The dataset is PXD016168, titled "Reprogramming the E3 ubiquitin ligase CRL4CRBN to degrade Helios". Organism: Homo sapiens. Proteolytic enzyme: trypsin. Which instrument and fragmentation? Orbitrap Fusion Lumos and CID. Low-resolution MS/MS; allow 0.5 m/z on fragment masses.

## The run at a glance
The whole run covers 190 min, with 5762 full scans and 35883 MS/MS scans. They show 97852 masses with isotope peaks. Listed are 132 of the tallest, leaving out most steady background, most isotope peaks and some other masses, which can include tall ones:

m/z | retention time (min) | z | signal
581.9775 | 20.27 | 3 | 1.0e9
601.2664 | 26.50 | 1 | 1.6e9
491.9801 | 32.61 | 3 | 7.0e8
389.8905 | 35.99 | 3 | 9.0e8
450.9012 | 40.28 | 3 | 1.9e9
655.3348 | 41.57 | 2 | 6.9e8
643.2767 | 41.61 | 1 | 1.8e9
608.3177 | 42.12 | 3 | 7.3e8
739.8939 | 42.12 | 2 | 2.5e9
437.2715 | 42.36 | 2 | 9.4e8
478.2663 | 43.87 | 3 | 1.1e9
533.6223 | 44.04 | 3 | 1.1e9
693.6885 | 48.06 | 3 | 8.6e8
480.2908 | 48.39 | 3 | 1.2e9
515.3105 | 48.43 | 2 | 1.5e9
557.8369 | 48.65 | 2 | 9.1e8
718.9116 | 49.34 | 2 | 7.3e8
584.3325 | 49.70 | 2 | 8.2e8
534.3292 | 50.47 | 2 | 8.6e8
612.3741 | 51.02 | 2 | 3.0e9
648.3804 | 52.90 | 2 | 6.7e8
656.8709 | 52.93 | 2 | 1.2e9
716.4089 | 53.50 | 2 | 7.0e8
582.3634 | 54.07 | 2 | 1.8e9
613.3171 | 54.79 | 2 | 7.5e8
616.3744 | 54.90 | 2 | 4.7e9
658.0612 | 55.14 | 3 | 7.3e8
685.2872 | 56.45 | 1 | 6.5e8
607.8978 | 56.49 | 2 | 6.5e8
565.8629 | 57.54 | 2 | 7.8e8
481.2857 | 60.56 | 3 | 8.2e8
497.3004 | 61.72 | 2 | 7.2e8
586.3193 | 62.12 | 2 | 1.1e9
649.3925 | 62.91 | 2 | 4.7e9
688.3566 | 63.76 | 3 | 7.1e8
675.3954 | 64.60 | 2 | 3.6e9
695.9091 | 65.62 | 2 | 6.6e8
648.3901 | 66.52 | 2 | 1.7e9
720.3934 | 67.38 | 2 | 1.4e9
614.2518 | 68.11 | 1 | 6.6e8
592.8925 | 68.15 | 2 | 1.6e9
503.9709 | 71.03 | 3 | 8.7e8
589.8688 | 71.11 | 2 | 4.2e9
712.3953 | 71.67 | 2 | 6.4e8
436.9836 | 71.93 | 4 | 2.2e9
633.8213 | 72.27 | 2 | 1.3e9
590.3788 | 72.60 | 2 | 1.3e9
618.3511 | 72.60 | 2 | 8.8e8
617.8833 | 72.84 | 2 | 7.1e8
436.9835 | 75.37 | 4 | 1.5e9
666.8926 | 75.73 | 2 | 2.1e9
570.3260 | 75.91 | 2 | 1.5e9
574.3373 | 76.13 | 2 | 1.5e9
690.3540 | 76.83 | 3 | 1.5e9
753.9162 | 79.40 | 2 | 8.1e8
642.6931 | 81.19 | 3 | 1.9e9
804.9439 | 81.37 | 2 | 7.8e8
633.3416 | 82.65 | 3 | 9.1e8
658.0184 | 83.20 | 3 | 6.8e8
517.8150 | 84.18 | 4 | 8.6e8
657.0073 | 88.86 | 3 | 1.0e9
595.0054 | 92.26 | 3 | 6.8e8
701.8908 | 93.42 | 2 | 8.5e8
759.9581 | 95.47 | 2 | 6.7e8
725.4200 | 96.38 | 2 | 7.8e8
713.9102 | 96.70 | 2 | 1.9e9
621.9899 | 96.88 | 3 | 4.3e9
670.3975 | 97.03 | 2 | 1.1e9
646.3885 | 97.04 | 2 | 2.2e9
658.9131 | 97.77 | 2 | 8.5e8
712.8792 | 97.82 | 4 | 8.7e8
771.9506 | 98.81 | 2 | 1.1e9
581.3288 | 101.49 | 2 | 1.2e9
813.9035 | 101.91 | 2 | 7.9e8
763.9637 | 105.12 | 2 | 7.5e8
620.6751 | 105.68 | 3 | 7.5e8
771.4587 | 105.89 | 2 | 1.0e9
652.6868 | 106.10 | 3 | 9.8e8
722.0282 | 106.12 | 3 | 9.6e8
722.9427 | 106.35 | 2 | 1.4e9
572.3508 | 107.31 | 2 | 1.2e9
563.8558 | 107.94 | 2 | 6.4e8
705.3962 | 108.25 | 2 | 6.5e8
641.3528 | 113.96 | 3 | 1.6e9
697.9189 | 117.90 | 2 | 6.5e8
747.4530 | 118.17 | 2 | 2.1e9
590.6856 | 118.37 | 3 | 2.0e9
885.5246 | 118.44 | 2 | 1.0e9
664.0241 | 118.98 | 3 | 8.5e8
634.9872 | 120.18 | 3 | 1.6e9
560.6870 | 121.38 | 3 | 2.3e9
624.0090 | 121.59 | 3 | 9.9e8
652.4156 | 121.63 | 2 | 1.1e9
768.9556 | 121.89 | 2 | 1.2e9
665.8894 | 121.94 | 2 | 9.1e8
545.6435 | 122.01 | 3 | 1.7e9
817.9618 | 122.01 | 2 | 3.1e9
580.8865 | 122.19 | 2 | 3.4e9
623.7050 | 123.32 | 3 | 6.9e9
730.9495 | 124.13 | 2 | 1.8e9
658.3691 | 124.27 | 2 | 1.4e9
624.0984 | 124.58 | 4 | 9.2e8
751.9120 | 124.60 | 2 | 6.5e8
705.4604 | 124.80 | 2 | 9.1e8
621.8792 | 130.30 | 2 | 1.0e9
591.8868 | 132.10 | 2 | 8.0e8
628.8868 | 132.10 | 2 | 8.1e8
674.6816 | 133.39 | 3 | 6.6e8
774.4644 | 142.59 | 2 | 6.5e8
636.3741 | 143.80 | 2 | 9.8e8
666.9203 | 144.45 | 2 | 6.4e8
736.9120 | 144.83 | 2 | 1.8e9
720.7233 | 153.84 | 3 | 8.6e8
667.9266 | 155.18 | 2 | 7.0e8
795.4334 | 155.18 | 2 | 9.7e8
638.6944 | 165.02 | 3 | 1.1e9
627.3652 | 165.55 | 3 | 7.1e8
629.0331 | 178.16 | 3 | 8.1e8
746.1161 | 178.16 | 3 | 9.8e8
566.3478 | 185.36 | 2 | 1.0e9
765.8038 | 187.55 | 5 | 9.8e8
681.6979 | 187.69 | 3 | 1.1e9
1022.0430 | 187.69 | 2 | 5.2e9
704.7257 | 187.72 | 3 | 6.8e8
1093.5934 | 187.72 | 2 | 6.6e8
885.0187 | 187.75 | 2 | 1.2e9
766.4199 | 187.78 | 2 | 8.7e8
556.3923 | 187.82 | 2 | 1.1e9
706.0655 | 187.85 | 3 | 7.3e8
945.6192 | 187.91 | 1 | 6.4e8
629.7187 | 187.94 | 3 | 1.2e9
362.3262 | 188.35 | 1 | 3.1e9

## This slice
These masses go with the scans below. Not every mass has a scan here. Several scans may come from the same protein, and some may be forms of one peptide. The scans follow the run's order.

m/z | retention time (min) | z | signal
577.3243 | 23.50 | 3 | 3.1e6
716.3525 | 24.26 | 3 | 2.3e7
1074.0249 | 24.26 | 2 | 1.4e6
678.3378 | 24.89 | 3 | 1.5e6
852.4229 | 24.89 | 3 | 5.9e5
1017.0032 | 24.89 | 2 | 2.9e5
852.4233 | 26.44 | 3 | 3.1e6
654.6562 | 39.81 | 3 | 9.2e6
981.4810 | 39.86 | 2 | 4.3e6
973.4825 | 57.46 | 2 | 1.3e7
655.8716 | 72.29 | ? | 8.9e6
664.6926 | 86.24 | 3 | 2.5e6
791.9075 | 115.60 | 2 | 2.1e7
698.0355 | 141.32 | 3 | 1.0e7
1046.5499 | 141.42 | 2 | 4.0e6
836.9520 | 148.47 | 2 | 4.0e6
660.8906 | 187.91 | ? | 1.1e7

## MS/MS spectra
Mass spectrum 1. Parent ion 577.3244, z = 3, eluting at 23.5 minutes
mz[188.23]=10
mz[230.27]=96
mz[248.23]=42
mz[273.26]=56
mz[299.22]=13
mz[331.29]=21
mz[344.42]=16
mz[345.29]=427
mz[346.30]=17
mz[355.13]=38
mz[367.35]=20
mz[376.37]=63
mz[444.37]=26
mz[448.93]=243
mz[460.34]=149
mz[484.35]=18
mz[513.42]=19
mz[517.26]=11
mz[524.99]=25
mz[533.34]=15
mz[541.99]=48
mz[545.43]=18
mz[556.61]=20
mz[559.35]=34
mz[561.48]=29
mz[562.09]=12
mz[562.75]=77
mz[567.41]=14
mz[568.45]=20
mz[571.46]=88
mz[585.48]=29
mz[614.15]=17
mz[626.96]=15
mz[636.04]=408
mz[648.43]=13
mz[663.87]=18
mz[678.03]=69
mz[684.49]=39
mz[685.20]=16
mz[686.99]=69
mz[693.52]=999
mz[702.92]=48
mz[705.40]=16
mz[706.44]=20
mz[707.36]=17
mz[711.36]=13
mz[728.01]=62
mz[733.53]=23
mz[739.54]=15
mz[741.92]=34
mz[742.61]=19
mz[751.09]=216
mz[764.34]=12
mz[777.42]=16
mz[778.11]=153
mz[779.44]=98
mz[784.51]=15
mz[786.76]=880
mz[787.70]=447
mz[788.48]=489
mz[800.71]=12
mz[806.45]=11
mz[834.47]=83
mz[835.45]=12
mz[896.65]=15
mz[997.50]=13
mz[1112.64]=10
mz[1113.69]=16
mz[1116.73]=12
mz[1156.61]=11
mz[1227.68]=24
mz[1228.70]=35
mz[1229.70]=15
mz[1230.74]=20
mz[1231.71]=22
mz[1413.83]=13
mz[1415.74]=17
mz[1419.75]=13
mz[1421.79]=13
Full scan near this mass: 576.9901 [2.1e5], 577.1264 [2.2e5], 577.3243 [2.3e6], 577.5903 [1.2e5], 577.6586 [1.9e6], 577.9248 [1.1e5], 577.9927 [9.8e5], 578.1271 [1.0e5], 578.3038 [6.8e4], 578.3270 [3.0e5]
Ions assigned:
- y1, 376.37
- y2, 733.53
- y2++, 367.35
- y3++, 448.93
- y5++, 541.99
- y6++, 585.48
- y7++, 636.04
- y8++, 693.52
- b1, 345.29
- b2, 460.34
- b3, 561.48
- b6, 834.47
- b8++, 678.03
- y8-H2O++, 684.49
- precursor-H2O+++, 571.46
- b6 isotope, 835.45
Peptide candidates: {"(+229.16)-N(+0.98)DTSGEYK(+229.16)K(+229.16)": "99%"}
Protein: Annexin A6 (ANXA6, P08133)

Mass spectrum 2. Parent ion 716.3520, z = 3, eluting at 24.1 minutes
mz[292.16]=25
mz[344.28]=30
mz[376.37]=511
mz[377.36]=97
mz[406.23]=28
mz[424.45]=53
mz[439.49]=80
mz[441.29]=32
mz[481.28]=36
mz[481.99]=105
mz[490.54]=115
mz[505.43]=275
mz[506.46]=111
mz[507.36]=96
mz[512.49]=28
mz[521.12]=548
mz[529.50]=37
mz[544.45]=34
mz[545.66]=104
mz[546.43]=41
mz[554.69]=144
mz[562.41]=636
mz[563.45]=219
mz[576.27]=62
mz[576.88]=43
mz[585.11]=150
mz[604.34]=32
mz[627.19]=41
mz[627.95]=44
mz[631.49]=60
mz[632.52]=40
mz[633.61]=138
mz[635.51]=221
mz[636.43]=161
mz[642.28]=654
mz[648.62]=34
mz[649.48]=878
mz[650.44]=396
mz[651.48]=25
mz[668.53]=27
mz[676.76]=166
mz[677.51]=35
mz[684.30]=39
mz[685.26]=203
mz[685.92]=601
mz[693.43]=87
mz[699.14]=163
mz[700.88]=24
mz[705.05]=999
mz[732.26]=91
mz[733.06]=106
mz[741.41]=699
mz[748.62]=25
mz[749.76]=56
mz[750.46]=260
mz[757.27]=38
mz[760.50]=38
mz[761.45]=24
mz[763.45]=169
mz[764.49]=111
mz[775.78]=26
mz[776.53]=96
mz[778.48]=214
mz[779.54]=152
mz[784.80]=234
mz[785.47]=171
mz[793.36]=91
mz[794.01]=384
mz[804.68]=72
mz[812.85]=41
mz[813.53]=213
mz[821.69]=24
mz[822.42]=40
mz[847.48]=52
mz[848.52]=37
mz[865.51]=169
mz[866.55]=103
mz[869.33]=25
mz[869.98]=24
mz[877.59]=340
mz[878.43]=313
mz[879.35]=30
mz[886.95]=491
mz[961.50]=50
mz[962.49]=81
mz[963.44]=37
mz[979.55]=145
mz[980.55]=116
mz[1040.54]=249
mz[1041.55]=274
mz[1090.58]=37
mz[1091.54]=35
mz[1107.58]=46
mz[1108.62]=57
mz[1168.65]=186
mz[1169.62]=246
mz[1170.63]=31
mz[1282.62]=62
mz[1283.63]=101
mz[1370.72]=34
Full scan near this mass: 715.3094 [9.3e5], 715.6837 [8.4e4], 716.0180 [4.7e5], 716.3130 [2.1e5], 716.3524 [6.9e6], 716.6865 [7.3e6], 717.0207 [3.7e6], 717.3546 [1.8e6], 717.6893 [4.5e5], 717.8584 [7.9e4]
Ions assigned:
- y1, 376.37
- y2, 505.43
- y3, 562.41
- y4, 649.48
- y5, 778.48
- y6, 865.51
- y7, 979.55
- y7++, 490.54
- y8, 1107.58
- y8++, 554.69
- b1, 344.28
- b3, 635.51
- b4, 763.45
- b6, 1040.54
- b7, 1168.65
- b7++, 585.11
- b8, 1282.62
- b8++, 642.28
- b9++, 685.26
- b11++, 793.36
- y3-H2O, 544.45
- y4-H2O, 631.49
- y5-H2O, 760.50
- y6-H2O, 847.48
- y8-NH3, 1090.58
- b5 or b13-H2O++, 877.59
- y1 isotope, 377.36
- y2 isotope, 506.46
- y3 isotope, 563.45
- y4 isotope, 650.44
- y6 isotope, 866.55
- y7 isotope, 980.55
Peptide candidates: {"(+229.16)-NYQQNYQNSESGEK(+229.16)": "99%"}
Protein: Y-box-binding protein 1 (YBX1, P67809)

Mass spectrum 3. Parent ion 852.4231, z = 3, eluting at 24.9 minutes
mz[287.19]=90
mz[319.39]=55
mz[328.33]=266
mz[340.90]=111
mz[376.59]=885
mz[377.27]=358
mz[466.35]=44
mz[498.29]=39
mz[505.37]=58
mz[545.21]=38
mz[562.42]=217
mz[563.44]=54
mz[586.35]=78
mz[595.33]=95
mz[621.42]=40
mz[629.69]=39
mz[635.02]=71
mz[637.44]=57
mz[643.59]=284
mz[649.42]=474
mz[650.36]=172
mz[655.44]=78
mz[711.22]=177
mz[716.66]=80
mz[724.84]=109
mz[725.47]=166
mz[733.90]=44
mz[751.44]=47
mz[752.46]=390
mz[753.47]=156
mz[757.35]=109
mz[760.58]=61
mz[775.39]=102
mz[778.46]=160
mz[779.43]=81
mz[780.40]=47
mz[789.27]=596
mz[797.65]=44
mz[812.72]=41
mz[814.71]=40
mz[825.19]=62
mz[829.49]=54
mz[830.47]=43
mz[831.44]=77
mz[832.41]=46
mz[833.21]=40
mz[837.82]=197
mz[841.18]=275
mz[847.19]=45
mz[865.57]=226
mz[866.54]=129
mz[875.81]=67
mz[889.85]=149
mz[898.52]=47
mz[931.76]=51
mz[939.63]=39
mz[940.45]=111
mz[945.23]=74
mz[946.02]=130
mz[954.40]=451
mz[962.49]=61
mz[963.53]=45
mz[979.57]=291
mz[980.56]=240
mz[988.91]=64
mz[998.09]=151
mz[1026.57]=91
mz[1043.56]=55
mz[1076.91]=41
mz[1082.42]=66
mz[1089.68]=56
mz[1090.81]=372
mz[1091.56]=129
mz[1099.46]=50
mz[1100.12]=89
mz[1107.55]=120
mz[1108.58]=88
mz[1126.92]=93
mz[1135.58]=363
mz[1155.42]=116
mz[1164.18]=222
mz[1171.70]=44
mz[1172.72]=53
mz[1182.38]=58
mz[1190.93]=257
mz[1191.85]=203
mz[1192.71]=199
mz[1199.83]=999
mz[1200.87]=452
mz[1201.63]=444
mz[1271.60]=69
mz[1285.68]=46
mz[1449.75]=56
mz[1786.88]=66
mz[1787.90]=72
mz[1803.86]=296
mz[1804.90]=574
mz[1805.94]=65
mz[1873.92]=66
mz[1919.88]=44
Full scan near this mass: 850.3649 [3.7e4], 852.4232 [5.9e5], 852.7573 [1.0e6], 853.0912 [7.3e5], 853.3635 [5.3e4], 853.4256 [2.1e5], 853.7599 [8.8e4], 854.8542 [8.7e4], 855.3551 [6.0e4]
Relative to scan 2, the neutral mass is about 408.21 Da heavier. Shared peaks include scan 2's y2, y3, y4, y5, y6, y7 and y8. Moved by the same mass, divided by the ion's charge: that scan's b1 to 752.46 (b5 here), b3 to 1043.56 (b7 here), b4 to 1171.70 (b8 here), b7++ to 789.27 (b11++ here), b9++ to 889.85 (b13++ here).
Ions assigned:
- y2, 505.37
- y3, 562.42
- y4, 649.42
- y5, 778.46
- y6, 865.57
- y7, 979.57
- y8, 1107.55
- y13, 1803.86
- b1, 287.19
- b4, 637.44
- b4++, 319.39
- b5, 752.46
- b7, 1043.56
- b8, 1171.70
- b8++, 586.35
- b9, 1285.68
- b9++, 643.59
- b11++, 789.27
- b13++, 889.85
- b14++, 954.40
- b17++, 1090.81
- y7-NH3, 962.49
- y8-H2O, 1089.68
- y13-NH3, 1786.88
- b6-NH3, 898.52
- b5++ or y1, 376.59
- b10++ or y16+++, 724.84
- y17+++ or y11++, 757.35
- y3 isotope, 563.44
- y4 isotope, 650.36
- b5 isotope, 753.47
- y5 isotope, 779.43
- y6 isotope, 866.54
- y7-NH3 isotope, 963.53
- y8 isotope, 1108.58
- y13-NH3 isotope, 1787.90
Peptide candidates: {"(+229.16)-GPPRN(+0.98)YQQNYQNSESGEK(+229.16)": "80%", "(+229.16)-GPPRNYQ(+0.98)QNYQNSESGEK(+229.16)": "15%"}
Positional isomers that this scan does not fully resolve.
Protein: Y-box-binding protein 1 (YBX1, P67809)

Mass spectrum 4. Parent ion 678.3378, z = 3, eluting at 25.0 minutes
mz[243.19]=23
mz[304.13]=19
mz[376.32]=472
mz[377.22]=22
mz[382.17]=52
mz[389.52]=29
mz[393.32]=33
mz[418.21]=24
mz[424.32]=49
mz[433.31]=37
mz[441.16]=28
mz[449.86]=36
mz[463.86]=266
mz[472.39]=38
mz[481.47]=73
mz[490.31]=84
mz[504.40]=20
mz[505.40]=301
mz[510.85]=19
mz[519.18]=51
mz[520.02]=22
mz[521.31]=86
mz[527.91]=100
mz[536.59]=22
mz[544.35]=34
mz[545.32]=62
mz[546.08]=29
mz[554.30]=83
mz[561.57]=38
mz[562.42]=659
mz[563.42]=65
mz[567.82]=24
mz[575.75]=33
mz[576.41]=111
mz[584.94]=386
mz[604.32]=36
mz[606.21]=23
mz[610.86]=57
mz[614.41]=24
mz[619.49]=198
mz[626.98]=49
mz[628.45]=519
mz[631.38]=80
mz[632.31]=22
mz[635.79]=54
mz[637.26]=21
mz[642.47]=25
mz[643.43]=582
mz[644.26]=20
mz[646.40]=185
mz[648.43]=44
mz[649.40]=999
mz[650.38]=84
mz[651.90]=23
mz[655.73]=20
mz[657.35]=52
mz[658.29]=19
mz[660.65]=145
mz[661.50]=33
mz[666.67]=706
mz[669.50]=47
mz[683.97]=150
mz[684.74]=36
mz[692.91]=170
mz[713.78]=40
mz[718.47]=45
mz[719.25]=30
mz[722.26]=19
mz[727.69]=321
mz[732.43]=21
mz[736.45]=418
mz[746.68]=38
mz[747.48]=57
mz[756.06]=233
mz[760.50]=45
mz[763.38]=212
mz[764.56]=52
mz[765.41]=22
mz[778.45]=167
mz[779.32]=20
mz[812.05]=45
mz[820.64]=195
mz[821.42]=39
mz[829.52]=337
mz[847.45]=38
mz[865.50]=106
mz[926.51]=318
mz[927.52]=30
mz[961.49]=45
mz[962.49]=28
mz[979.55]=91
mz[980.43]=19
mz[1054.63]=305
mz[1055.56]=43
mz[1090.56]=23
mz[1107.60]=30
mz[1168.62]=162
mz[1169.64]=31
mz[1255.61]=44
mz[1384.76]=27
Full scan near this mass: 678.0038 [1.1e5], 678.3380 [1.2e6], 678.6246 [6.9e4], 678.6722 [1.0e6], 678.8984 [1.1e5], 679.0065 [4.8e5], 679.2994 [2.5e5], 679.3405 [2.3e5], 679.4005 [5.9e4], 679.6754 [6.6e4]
Compared with scan 2, this peptide measures about 114.04 Da lighter. Shared peaks include that scan's y2, y3, y5, y6, y7, y7++, y8 and y8++. Shifted by that mass, divided by the ion's charge: that scan's b3 to 521.31 (b2 here), b6 to 926.51 (b5 here), b7 to 1054.63 (b6 here), b7++ to 527.91 (b6++ here), b8 to 1168.62 (b7 here).
Ions assigned:
- y1, 376.32
- y2, 505.40
- y3, 562.42
- y5, 778.45
- y6, 865.50
- y6++, 433.31
- y7, 979.55
- y7++, 490.31
- y8, 1107.60
- y8++, 554.30
- b1, 393.32
- b2, 521.31
- b4, 763.38
- b5, 926.51
- b5++, 463.86
- b6, 1054.63
- b6++, 527.91
- b7, 1168.62
- b7++, 584.94
- b8, 1255.61
- b8++, 628.45
- b10++, 736.45
- b12++, 829.52
- y3-H2O, 544.35
- y5-H2O, 760.50
- y6-H2O, 847.45
- y7-H2O, 961.49
- b8-H2O++, 619.49
- b10-H2O++, 727.69
- b11-H2O++, 756.06
- b3-H2O or y4-H2O, 631.38
- y4 or b3, 649.40
- b9-H2O++ or y10-H2O++, 683.97
- y10++ or b9++, 692.91
- b12-H2O++ or y12++, 820.64
- y1 isotope, 377.22
- y3 isotope, 563.42
- b4 isotope, 764.56
- y5 isotope, 779.32
- b5 isotope, 927.52
- y7 isotope, 980.43
- b6 isotope, 1055.56
- b7 isotope, 1169.64
Peptide candidates: {"(+229.16)-YQQNYQNSESGEK(+229.16)": "99%"}
Protein: Y-box-binding protein 1 (YBX1, P67809)

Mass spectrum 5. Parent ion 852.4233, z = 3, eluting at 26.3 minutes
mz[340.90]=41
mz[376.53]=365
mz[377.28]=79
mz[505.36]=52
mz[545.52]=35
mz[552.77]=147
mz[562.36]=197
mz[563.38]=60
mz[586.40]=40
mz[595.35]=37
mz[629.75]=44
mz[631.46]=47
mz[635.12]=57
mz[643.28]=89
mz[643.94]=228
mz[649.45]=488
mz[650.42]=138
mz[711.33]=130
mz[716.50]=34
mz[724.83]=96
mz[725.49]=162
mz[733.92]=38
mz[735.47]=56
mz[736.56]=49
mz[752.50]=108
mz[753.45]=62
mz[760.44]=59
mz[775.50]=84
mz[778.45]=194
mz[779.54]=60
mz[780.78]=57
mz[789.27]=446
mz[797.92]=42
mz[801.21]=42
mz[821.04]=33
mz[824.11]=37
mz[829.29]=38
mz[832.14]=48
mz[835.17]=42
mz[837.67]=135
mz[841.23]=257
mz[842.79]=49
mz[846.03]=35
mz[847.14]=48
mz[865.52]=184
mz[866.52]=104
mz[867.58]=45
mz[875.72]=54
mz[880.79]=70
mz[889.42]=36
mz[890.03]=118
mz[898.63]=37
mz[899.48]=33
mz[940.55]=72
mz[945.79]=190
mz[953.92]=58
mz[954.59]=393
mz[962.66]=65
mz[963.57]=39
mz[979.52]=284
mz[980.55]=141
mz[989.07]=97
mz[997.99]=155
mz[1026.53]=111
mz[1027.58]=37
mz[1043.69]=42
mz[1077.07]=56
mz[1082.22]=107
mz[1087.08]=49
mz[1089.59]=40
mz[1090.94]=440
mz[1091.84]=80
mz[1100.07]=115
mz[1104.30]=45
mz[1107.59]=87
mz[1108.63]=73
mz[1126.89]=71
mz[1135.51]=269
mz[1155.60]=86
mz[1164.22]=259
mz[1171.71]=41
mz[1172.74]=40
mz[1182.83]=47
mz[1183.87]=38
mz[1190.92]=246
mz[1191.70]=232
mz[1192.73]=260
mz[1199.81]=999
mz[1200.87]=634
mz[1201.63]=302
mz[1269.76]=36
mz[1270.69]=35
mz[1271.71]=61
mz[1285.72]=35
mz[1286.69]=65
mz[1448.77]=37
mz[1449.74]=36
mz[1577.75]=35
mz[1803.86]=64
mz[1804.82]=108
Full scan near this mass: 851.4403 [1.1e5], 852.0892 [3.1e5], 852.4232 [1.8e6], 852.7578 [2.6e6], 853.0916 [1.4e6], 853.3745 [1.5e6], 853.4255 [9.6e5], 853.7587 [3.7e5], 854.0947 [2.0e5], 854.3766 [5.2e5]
Against scan 2, this peptide measures about 408.21 Da heavier. Shared peaks include that scan's y2, y3, y4, y5, y6, y7 and y8. Shifted by that mass, divided by the ion's charge: that scan's b1 to 752.50 (b5 here), b3 to 1043.69 (b7 here), b4 to 1171.71 (b8 here), b6 to 1448.77 (b10 here), b7++ to 789.27 (b11++ here).
Ions assigned:
- y2, 505.36
- y3, 562.36
- y4, 649.45
- y5, 778.45
- y6, 865.52
- y7, 979.52
- y8, 1107.59
- y12++, 821.04
- y13, 1803.86
- y17++, 1135.51
- b5, 752.50
- b7, 1043.69
- b8, 1171.71
- b8++, 586.40
- b9, 1285.72
- b9++, 643.28
- b10, 1448.77
- b11++, 789.27
- b12++, 846.03
- b13++, 889.42
- b14++, 953.92
- b17++, 1090.94
- y4-H2O, 631.46
- y5-H2O, 760.44
- y8-H2O, 1089.59
- b5-NH3, 735.47
- b5++ or y1, 376.53
- b10++ or y16+++, 724.83
- y3 isotope, 563.38
- y4 isotope, 650.42
- b5 isotope, 753.45
- y5 isotope, 779.54
- y6 isotope, 866.52
- y7 isotope, 980.55
- y8 isotope, 1108.63
- b10 isotope, 1449.74
Peptide candidates: {"(+229.16)-GPPRN(+0.98)YQQNYQNSESGEK(+229.16)": "95%"}
Protein: Y-box-binding protein 1 (YBX1, P67809)

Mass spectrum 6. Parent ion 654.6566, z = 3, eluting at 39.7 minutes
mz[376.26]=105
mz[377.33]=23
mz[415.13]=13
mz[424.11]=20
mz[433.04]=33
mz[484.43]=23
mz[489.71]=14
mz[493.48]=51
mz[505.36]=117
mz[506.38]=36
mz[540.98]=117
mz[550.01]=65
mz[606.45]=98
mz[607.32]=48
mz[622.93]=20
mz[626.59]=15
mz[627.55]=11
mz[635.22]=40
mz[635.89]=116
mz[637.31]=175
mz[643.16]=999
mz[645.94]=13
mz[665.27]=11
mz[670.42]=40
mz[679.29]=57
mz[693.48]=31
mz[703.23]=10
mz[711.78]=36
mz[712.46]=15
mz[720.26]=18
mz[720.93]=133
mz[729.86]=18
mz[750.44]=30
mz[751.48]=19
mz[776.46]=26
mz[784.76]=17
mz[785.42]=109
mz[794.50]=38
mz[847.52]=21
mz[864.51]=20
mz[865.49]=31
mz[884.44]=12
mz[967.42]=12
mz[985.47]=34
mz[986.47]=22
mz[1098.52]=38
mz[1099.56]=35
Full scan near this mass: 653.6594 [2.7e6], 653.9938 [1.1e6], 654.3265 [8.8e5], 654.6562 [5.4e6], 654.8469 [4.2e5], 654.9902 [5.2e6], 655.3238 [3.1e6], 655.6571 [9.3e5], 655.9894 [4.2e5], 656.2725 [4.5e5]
Ions assigned:
- y1, 376.26
- y2, 505.36
- y3, 606.45
- y4, 693.48
- y5, 750.44
- y6, 864.51
- y6++, 433.04
- b5, 884.44
- b6, 985.47
- b6++, 493.48
- b7, 1098.52
- b7++, 550.01
- y6-NH3, 847.52
- b3-H2O, 637.31
- b6-H2O++, 484.43
- b7-H2O++, 540.98
- y1 isotope, 377.33
- y2 isotope, 506.38
- y3 isotope, 607.32
- b6 isotope, 986.47
Peptide candidates: {"(+229.16)-DM(+15.99)YNDTLNGSTEK(+229.16)": "99%"}
Protein: KH domain-containing RNA-binding protein QKI (QKI, Q96PU8)

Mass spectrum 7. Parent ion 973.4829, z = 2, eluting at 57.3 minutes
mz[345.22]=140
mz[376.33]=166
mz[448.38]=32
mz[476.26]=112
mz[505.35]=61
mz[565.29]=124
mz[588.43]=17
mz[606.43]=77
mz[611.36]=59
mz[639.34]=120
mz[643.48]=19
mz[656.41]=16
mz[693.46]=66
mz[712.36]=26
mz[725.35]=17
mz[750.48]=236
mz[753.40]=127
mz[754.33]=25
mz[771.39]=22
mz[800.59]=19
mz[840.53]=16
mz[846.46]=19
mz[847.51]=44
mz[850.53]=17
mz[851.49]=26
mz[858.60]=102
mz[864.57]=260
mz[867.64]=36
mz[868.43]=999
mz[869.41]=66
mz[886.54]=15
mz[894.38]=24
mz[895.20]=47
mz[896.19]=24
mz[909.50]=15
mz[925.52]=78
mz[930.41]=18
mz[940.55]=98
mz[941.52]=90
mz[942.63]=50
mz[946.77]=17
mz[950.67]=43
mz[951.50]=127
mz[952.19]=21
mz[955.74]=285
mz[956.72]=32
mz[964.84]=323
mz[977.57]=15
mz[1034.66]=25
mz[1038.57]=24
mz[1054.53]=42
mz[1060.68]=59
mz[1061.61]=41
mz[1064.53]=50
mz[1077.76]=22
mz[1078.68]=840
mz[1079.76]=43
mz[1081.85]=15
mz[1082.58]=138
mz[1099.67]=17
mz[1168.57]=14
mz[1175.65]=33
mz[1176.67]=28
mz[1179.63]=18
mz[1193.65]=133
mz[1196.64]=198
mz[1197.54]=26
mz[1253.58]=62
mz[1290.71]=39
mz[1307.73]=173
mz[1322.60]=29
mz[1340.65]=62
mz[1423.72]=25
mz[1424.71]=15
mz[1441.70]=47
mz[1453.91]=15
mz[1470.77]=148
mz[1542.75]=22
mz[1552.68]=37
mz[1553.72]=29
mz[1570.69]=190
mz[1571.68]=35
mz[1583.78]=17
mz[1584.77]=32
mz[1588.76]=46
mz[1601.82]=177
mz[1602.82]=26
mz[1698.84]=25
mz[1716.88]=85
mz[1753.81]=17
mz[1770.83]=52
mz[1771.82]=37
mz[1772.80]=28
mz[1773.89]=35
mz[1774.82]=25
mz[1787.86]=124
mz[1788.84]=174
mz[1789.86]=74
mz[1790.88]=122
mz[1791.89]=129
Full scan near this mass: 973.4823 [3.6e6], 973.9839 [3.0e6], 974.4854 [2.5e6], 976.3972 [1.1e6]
Relative to scan 6, the neutral mass is about 16.00 Da lighter. The peaks in common include that scan's y1, y2, y3, y4, y5 and y6. Moved by the same mass: scan 6's b5 to 868.43, b7 to 1082.58.
Ions assigned:
- y1, 376.33
- y2, 505.35
- y3, 606.43
- y4, 693.46
- y5, 750.48
- y6, 864.57
- y8, 1078.68
- y9, 1193.65
- y10, 1307.73
- y11, 1470.77
- y12, 1601.82
- b1, 345.22
- b2, 476.26
- b3, 639.34
- b4, 753.40
- b5, 868.43
- b7, 1082.58
- b8, 1196.64
- b9, 1253.58
- b10, 1340.65
- b11, 1441.70
- b12, 1570.69
- y6-H2O, 846.46
- y6-NH3, 847.51
- y8-H2O, 1060.68
- y9-H2O, 1175.65
- y10-NH3, 1290.71
- y12-H2O, 1583.78
- y12-NH3, 1584.77
- b5-NH3, 851.49
- b6-H2O, 951.50
- b7-H2O, 1064.53
- b10-H2O, 1322.60
- b11-H2O, 1423.72
- b12-H2O, 1552.68
- a2, 448.38
- a3, 611.36
- a7, 1054.53
- a12, 1542.75
- precursor-H2O++, 964.84
- b4 isotope, 754.33
- b5 isotope, 869.41
- y8 isotope, 1079.76
- b8 isotope, 1197.54
- b12 isotope, 1571.68
- y12 isotope, 1602.82
Peptide candidates: {"(+229.16)-DMYNDTLNGSTEK(+229.16)": "99%"}
Protein: KH domain-containing RNA-binding protein QKI (QKI, Q96PU8)

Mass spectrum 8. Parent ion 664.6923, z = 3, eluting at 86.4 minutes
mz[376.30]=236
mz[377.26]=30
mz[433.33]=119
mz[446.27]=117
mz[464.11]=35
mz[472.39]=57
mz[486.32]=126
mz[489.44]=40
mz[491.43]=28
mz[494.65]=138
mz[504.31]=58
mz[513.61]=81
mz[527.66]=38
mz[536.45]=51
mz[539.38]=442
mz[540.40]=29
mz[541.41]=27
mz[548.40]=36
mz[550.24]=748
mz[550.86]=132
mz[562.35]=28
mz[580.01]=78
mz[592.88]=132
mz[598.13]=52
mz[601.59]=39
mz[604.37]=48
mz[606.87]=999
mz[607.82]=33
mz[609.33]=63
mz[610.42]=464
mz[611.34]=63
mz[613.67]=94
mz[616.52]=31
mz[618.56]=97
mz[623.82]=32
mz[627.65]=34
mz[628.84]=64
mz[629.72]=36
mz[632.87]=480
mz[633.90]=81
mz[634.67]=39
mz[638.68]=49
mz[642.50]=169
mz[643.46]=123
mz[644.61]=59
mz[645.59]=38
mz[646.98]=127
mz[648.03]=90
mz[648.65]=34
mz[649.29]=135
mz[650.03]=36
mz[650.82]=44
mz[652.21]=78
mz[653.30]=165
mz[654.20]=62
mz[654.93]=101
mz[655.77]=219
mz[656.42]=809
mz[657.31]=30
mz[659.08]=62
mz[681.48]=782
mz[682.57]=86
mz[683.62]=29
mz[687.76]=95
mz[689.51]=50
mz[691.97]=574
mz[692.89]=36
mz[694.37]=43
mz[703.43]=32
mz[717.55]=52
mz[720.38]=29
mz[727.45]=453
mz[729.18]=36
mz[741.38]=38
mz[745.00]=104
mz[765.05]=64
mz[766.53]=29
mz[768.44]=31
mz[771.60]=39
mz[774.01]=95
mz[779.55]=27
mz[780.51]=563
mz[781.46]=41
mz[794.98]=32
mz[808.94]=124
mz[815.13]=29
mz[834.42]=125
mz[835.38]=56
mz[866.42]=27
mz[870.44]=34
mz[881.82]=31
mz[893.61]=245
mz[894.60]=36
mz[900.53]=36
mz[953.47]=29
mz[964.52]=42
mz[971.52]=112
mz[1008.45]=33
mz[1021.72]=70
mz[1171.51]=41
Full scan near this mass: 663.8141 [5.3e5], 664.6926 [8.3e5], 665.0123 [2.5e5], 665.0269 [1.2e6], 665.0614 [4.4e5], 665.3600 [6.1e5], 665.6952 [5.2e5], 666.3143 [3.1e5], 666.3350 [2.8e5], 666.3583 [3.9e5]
Ions assigned:
- y1, 376.30
- y2, 539.38
- y3, 610.42
- y4, 681.48
- y5, 780.51
- y6, 893.61
- y7, 1021.72
- y11++, 774.01
- b2, 446.27
- b4, 703.43
- b5, 834.42
- b6, 971.52
- b6++, 486.32
- b7++, 550.24
- b8++, 606.87
- b9++, 656.42
- b10++, 691.97
- b11++, 727.45
- b12++, 808.94
- y1 isotope, 377.26
- y2 isotope, 540.40
- y3 isotope, 611.34
- y4 isotope, 682.57
- y5 isotope, 781.46
- b5 isotope, 835.38
- y6 isotope, 894.60
Peptide candidates: {"(+229.16)-TN(+0.98)EQMHQLVAAYK(+229.16)": "95%"}
Protein: Annexin A6 (ANXA6, P08133)

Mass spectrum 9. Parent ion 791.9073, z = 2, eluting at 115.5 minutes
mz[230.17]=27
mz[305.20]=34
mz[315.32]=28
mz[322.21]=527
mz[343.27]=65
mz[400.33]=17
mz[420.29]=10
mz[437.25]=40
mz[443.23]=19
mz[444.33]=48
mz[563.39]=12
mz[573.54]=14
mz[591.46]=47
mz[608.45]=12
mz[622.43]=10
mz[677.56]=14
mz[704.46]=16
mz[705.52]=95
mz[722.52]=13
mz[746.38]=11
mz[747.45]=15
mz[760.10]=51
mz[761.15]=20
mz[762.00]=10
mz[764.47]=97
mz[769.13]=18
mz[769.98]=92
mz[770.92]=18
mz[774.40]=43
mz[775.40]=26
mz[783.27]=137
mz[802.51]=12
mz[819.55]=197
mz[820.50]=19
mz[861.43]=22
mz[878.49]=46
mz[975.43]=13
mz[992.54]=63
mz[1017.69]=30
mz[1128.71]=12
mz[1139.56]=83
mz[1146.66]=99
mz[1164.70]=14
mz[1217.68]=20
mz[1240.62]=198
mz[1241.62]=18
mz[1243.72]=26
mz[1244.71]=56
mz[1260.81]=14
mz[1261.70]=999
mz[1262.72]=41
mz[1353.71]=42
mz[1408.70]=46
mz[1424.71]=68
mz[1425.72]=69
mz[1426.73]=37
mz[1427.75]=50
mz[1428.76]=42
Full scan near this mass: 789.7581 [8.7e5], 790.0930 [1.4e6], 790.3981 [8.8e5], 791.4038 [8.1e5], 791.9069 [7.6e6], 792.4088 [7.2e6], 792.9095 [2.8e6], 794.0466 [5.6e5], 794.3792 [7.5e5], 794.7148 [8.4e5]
Ions assigned:
- y2, 322.21
- y3, 437.25
- y6, 764.47
- y7, 878.49
- y8, 992.54
- y9, 1139.56
- y10, 1240.62
- b1, 343.27
- b2, 444.33
- b3, 591.46
- b4, 705.52
- b5, 819.55
- b7, 1017.69
- b8, 1146.66
- b9, 1261.70
- b10, 1408.70
- y2-NH3, 305.20
- y7-NH3, 861.43
- b9-H2O, 1243.72
- b9-NH3, 1244.71
- a1, 315.32
- a3, 563.39
- precursor-H2O++, 783.27
- b5 isotope, 820.50
- y10 isotope, 1241.62
- b9 isotope, 1262.72
Peptide candidates: {"(+229.16)-LTFNNPTEDFR": "99%"}
Protein: Protein AF-9 (MLLT3, P42568)

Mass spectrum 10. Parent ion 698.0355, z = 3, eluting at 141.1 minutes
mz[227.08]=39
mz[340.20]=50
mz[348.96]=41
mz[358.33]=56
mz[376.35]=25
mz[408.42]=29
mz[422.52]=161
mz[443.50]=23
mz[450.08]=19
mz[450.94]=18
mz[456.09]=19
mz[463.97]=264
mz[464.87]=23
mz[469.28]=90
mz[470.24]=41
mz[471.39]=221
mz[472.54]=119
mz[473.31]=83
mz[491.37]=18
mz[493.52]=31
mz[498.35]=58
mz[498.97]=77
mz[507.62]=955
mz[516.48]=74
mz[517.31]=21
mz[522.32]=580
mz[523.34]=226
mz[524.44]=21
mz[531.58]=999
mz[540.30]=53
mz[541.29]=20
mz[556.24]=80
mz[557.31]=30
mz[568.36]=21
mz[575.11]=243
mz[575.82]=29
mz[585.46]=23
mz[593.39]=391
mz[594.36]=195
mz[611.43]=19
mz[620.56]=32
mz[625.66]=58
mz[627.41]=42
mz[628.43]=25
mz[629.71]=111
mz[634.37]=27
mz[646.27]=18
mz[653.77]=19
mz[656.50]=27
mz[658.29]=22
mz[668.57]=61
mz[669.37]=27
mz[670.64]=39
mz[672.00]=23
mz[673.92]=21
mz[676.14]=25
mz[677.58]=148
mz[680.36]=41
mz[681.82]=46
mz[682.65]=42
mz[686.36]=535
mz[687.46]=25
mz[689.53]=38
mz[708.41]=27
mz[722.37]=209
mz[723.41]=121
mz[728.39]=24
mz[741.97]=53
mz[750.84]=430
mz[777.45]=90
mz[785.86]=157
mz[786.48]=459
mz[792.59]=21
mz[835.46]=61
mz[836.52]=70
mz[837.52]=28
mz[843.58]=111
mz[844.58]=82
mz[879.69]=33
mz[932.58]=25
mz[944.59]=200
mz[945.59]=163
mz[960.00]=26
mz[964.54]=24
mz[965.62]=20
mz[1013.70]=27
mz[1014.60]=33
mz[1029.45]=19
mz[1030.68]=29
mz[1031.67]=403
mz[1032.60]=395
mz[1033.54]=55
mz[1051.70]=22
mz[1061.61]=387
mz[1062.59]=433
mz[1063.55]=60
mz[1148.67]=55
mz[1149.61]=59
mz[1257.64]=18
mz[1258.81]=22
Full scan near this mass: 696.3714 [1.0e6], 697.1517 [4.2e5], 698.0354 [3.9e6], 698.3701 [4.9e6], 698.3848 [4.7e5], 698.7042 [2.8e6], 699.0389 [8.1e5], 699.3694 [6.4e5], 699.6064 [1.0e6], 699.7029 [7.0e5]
Ions assigned:
- y4, 522.32
- y5, 593.39
- y6, 722.37
- y7, 835.46
- y8, 964.54
- y9, 1061.61
- y9++, 531.58
- y10, 1148.67
- y10++, 575.11
- b1, 358.33
- b2, 471.39
- b3, 568.36
- b5, 843.58
- b5++, 422.52
- b6, 944.59
- b7, 1031.67
- b9++, 629.71
- b10++, 686.36
- b11++, 750.84
- b12++, 785.86
- b7-H2O, 1013.70
- b7-NH3, 1014.60
- y4 isotope, 523.34
- y5 isotope, 594.36
- y6 isotope, 723.41
Peptide candidates: {"(+229.16)-QLPQFTSPELEAPYSR": "99%"}
Protein: Vacuolar fusion protein MON1 homolog B (MON1B, Q7L1V2)

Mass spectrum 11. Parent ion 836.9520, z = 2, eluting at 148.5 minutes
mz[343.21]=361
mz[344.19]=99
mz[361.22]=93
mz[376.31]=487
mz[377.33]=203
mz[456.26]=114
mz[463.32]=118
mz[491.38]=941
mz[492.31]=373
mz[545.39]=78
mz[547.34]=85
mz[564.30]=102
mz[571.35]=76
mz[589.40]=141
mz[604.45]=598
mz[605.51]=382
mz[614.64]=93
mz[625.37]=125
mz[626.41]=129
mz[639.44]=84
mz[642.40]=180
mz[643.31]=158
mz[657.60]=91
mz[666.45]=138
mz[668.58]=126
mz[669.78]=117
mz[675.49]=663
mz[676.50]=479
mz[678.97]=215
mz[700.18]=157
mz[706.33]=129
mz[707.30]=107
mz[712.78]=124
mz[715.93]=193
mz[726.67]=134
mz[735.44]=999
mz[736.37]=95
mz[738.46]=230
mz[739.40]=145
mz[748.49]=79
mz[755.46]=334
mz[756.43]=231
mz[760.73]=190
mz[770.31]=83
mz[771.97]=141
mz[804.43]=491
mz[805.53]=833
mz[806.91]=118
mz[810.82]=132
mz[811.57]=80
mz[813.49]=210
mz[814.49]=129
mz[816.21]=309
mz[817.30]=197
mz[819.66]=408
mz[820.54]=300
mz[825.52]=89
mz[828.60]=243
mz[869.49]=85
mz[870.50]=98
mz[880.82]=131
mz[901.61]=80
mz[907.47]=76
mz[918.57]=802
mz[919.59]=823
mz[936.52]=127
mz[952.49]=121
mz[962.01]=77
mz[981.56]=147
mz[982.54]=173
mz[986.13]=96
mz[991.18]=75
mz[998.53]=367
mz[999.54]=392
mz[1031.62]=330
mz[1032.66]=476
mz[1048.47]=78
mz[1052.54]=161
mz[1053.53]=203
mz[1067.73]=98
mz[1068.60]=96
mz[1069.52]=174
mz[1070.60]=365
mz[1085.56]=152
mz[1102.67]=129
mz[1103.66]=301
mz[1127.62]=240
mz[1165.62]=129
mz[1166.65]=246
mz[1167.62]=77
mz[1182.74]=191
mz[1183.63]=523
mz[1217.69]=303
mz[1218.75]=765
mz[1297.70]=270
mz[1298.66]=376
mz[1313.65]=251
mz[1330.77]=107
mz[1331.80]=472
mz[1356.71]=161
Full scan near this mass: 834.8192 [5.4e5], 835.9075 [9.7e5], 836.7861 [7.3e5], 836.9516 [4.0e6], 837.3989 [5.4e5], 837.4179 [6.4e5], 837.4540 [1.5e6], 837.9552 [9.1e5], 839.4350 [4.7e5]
Ions assigned:
- y1, 376.31
- y2, 491.38
- y3, 604.45
- y4, 675.49
- y5, 804.43
- y6, 918.57
- y7, 1031.62
- y8, 1102.67
- y9, 1217.69
- y10, 1330.77
- b3, 343.21
- b4, 456.26
- b5, 571.35
- b6, 642.40
- b7, 755.46
- b8, 869.49
- b9, 998.53
- b10, 1069.52
- b11, 1182.74
- b12, 1297.70
- b6-NH3, 625.37
- b7-NH3, 738.46
- b10-NH3, 1052.54
- b11-NH3, 1165.62
- y2 isotope, 492.31
Peptide candidates: {"NEVIDALNEAIDK(+229.16)": "99%"}
Protein: DNA ligase 4 (LIG4, P49917)

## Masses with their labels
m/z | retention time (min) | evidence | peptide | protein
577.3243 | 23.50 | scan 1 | (+229.16)-N(+0.98)DTSGEYK(+229.16)K(+229.16) | ANXA6
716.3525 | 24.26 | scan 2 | (+229.16)-NYQQNYQNSESGEK(+229.16) | YBX1
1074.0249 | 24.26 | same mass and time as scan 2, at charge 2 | (+229.16)-NYQQNYQNSESGEK(+229.16) | YBX1
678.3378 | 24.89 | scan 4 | (+229.16)-YQQNYQNSESGEK(+229.16) | YBX1
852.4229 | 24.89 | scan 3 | (+229.16)-GPPRN(+0.98)YQQNYQNSESGEK(+229.16) (site uncertain) | YBX1
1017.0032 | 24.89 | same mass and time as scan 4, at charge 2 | (+229.16)-YQQNYQNSESGEK(+229.16) | YBX1
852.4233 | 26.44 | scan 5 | (+229.16)-GPPRN(+0.98)YQQNYQNSESGEK(+229.16) | YBX1
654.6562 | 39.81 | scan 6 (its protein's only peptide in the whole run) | (+229.16)-DM(+15.99)YNDTLNGSTEK(+229.16) | QKI (rests on one peptide)
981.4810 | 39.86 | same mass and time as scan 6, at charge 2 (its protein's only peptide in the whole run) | (+229.16)-DM(+15.99)YNDTLNGSTEK(+229.16) | QKI (rests on one peptide)
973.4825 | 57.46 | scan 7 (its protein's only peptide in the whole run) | (+229.16)-DMYNDTLNGSTEK(+229.16) | QKI (rests on one peptide)
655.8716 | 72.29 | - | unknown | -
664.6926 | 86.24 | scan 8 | (+229.16)-TN(+0.98)EQMHQLVAAYK(+229.16) | ANXA6
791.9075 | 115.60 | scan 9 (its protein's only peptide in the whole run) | (+229.16)-LTFNNPTEDFR | MLLT3 (rests on one peptide)
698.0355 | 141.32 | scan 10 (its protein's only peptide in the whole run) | (+229.16)-QLPQFTSPELEAPYSR | MON1B (rests on one peptide)
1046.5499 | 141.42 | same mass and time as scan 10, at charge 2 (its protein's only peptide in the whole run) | (+229.16)-QLPQFTSPELEAPYSR | MON1B (rests on one peptide)
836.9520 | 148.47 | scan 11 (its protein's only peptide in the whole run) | NEVIDALNEAIDK(+229.16) | LIG4 (rests on one peptide)
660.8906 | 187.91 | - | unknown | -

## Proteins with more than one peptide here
- Scans 1 and 8: 2 peptides of Annexin A6 (ANXA6, P08133). These scans cover residues 123-135 and 307-315 of its 673 residues.
- Scans 2, 3, 4 and 5: 3 peptides of Y-box-binding protein 1 (YBX1, P67809). These scans cover residues 153-170 of its 324 residues.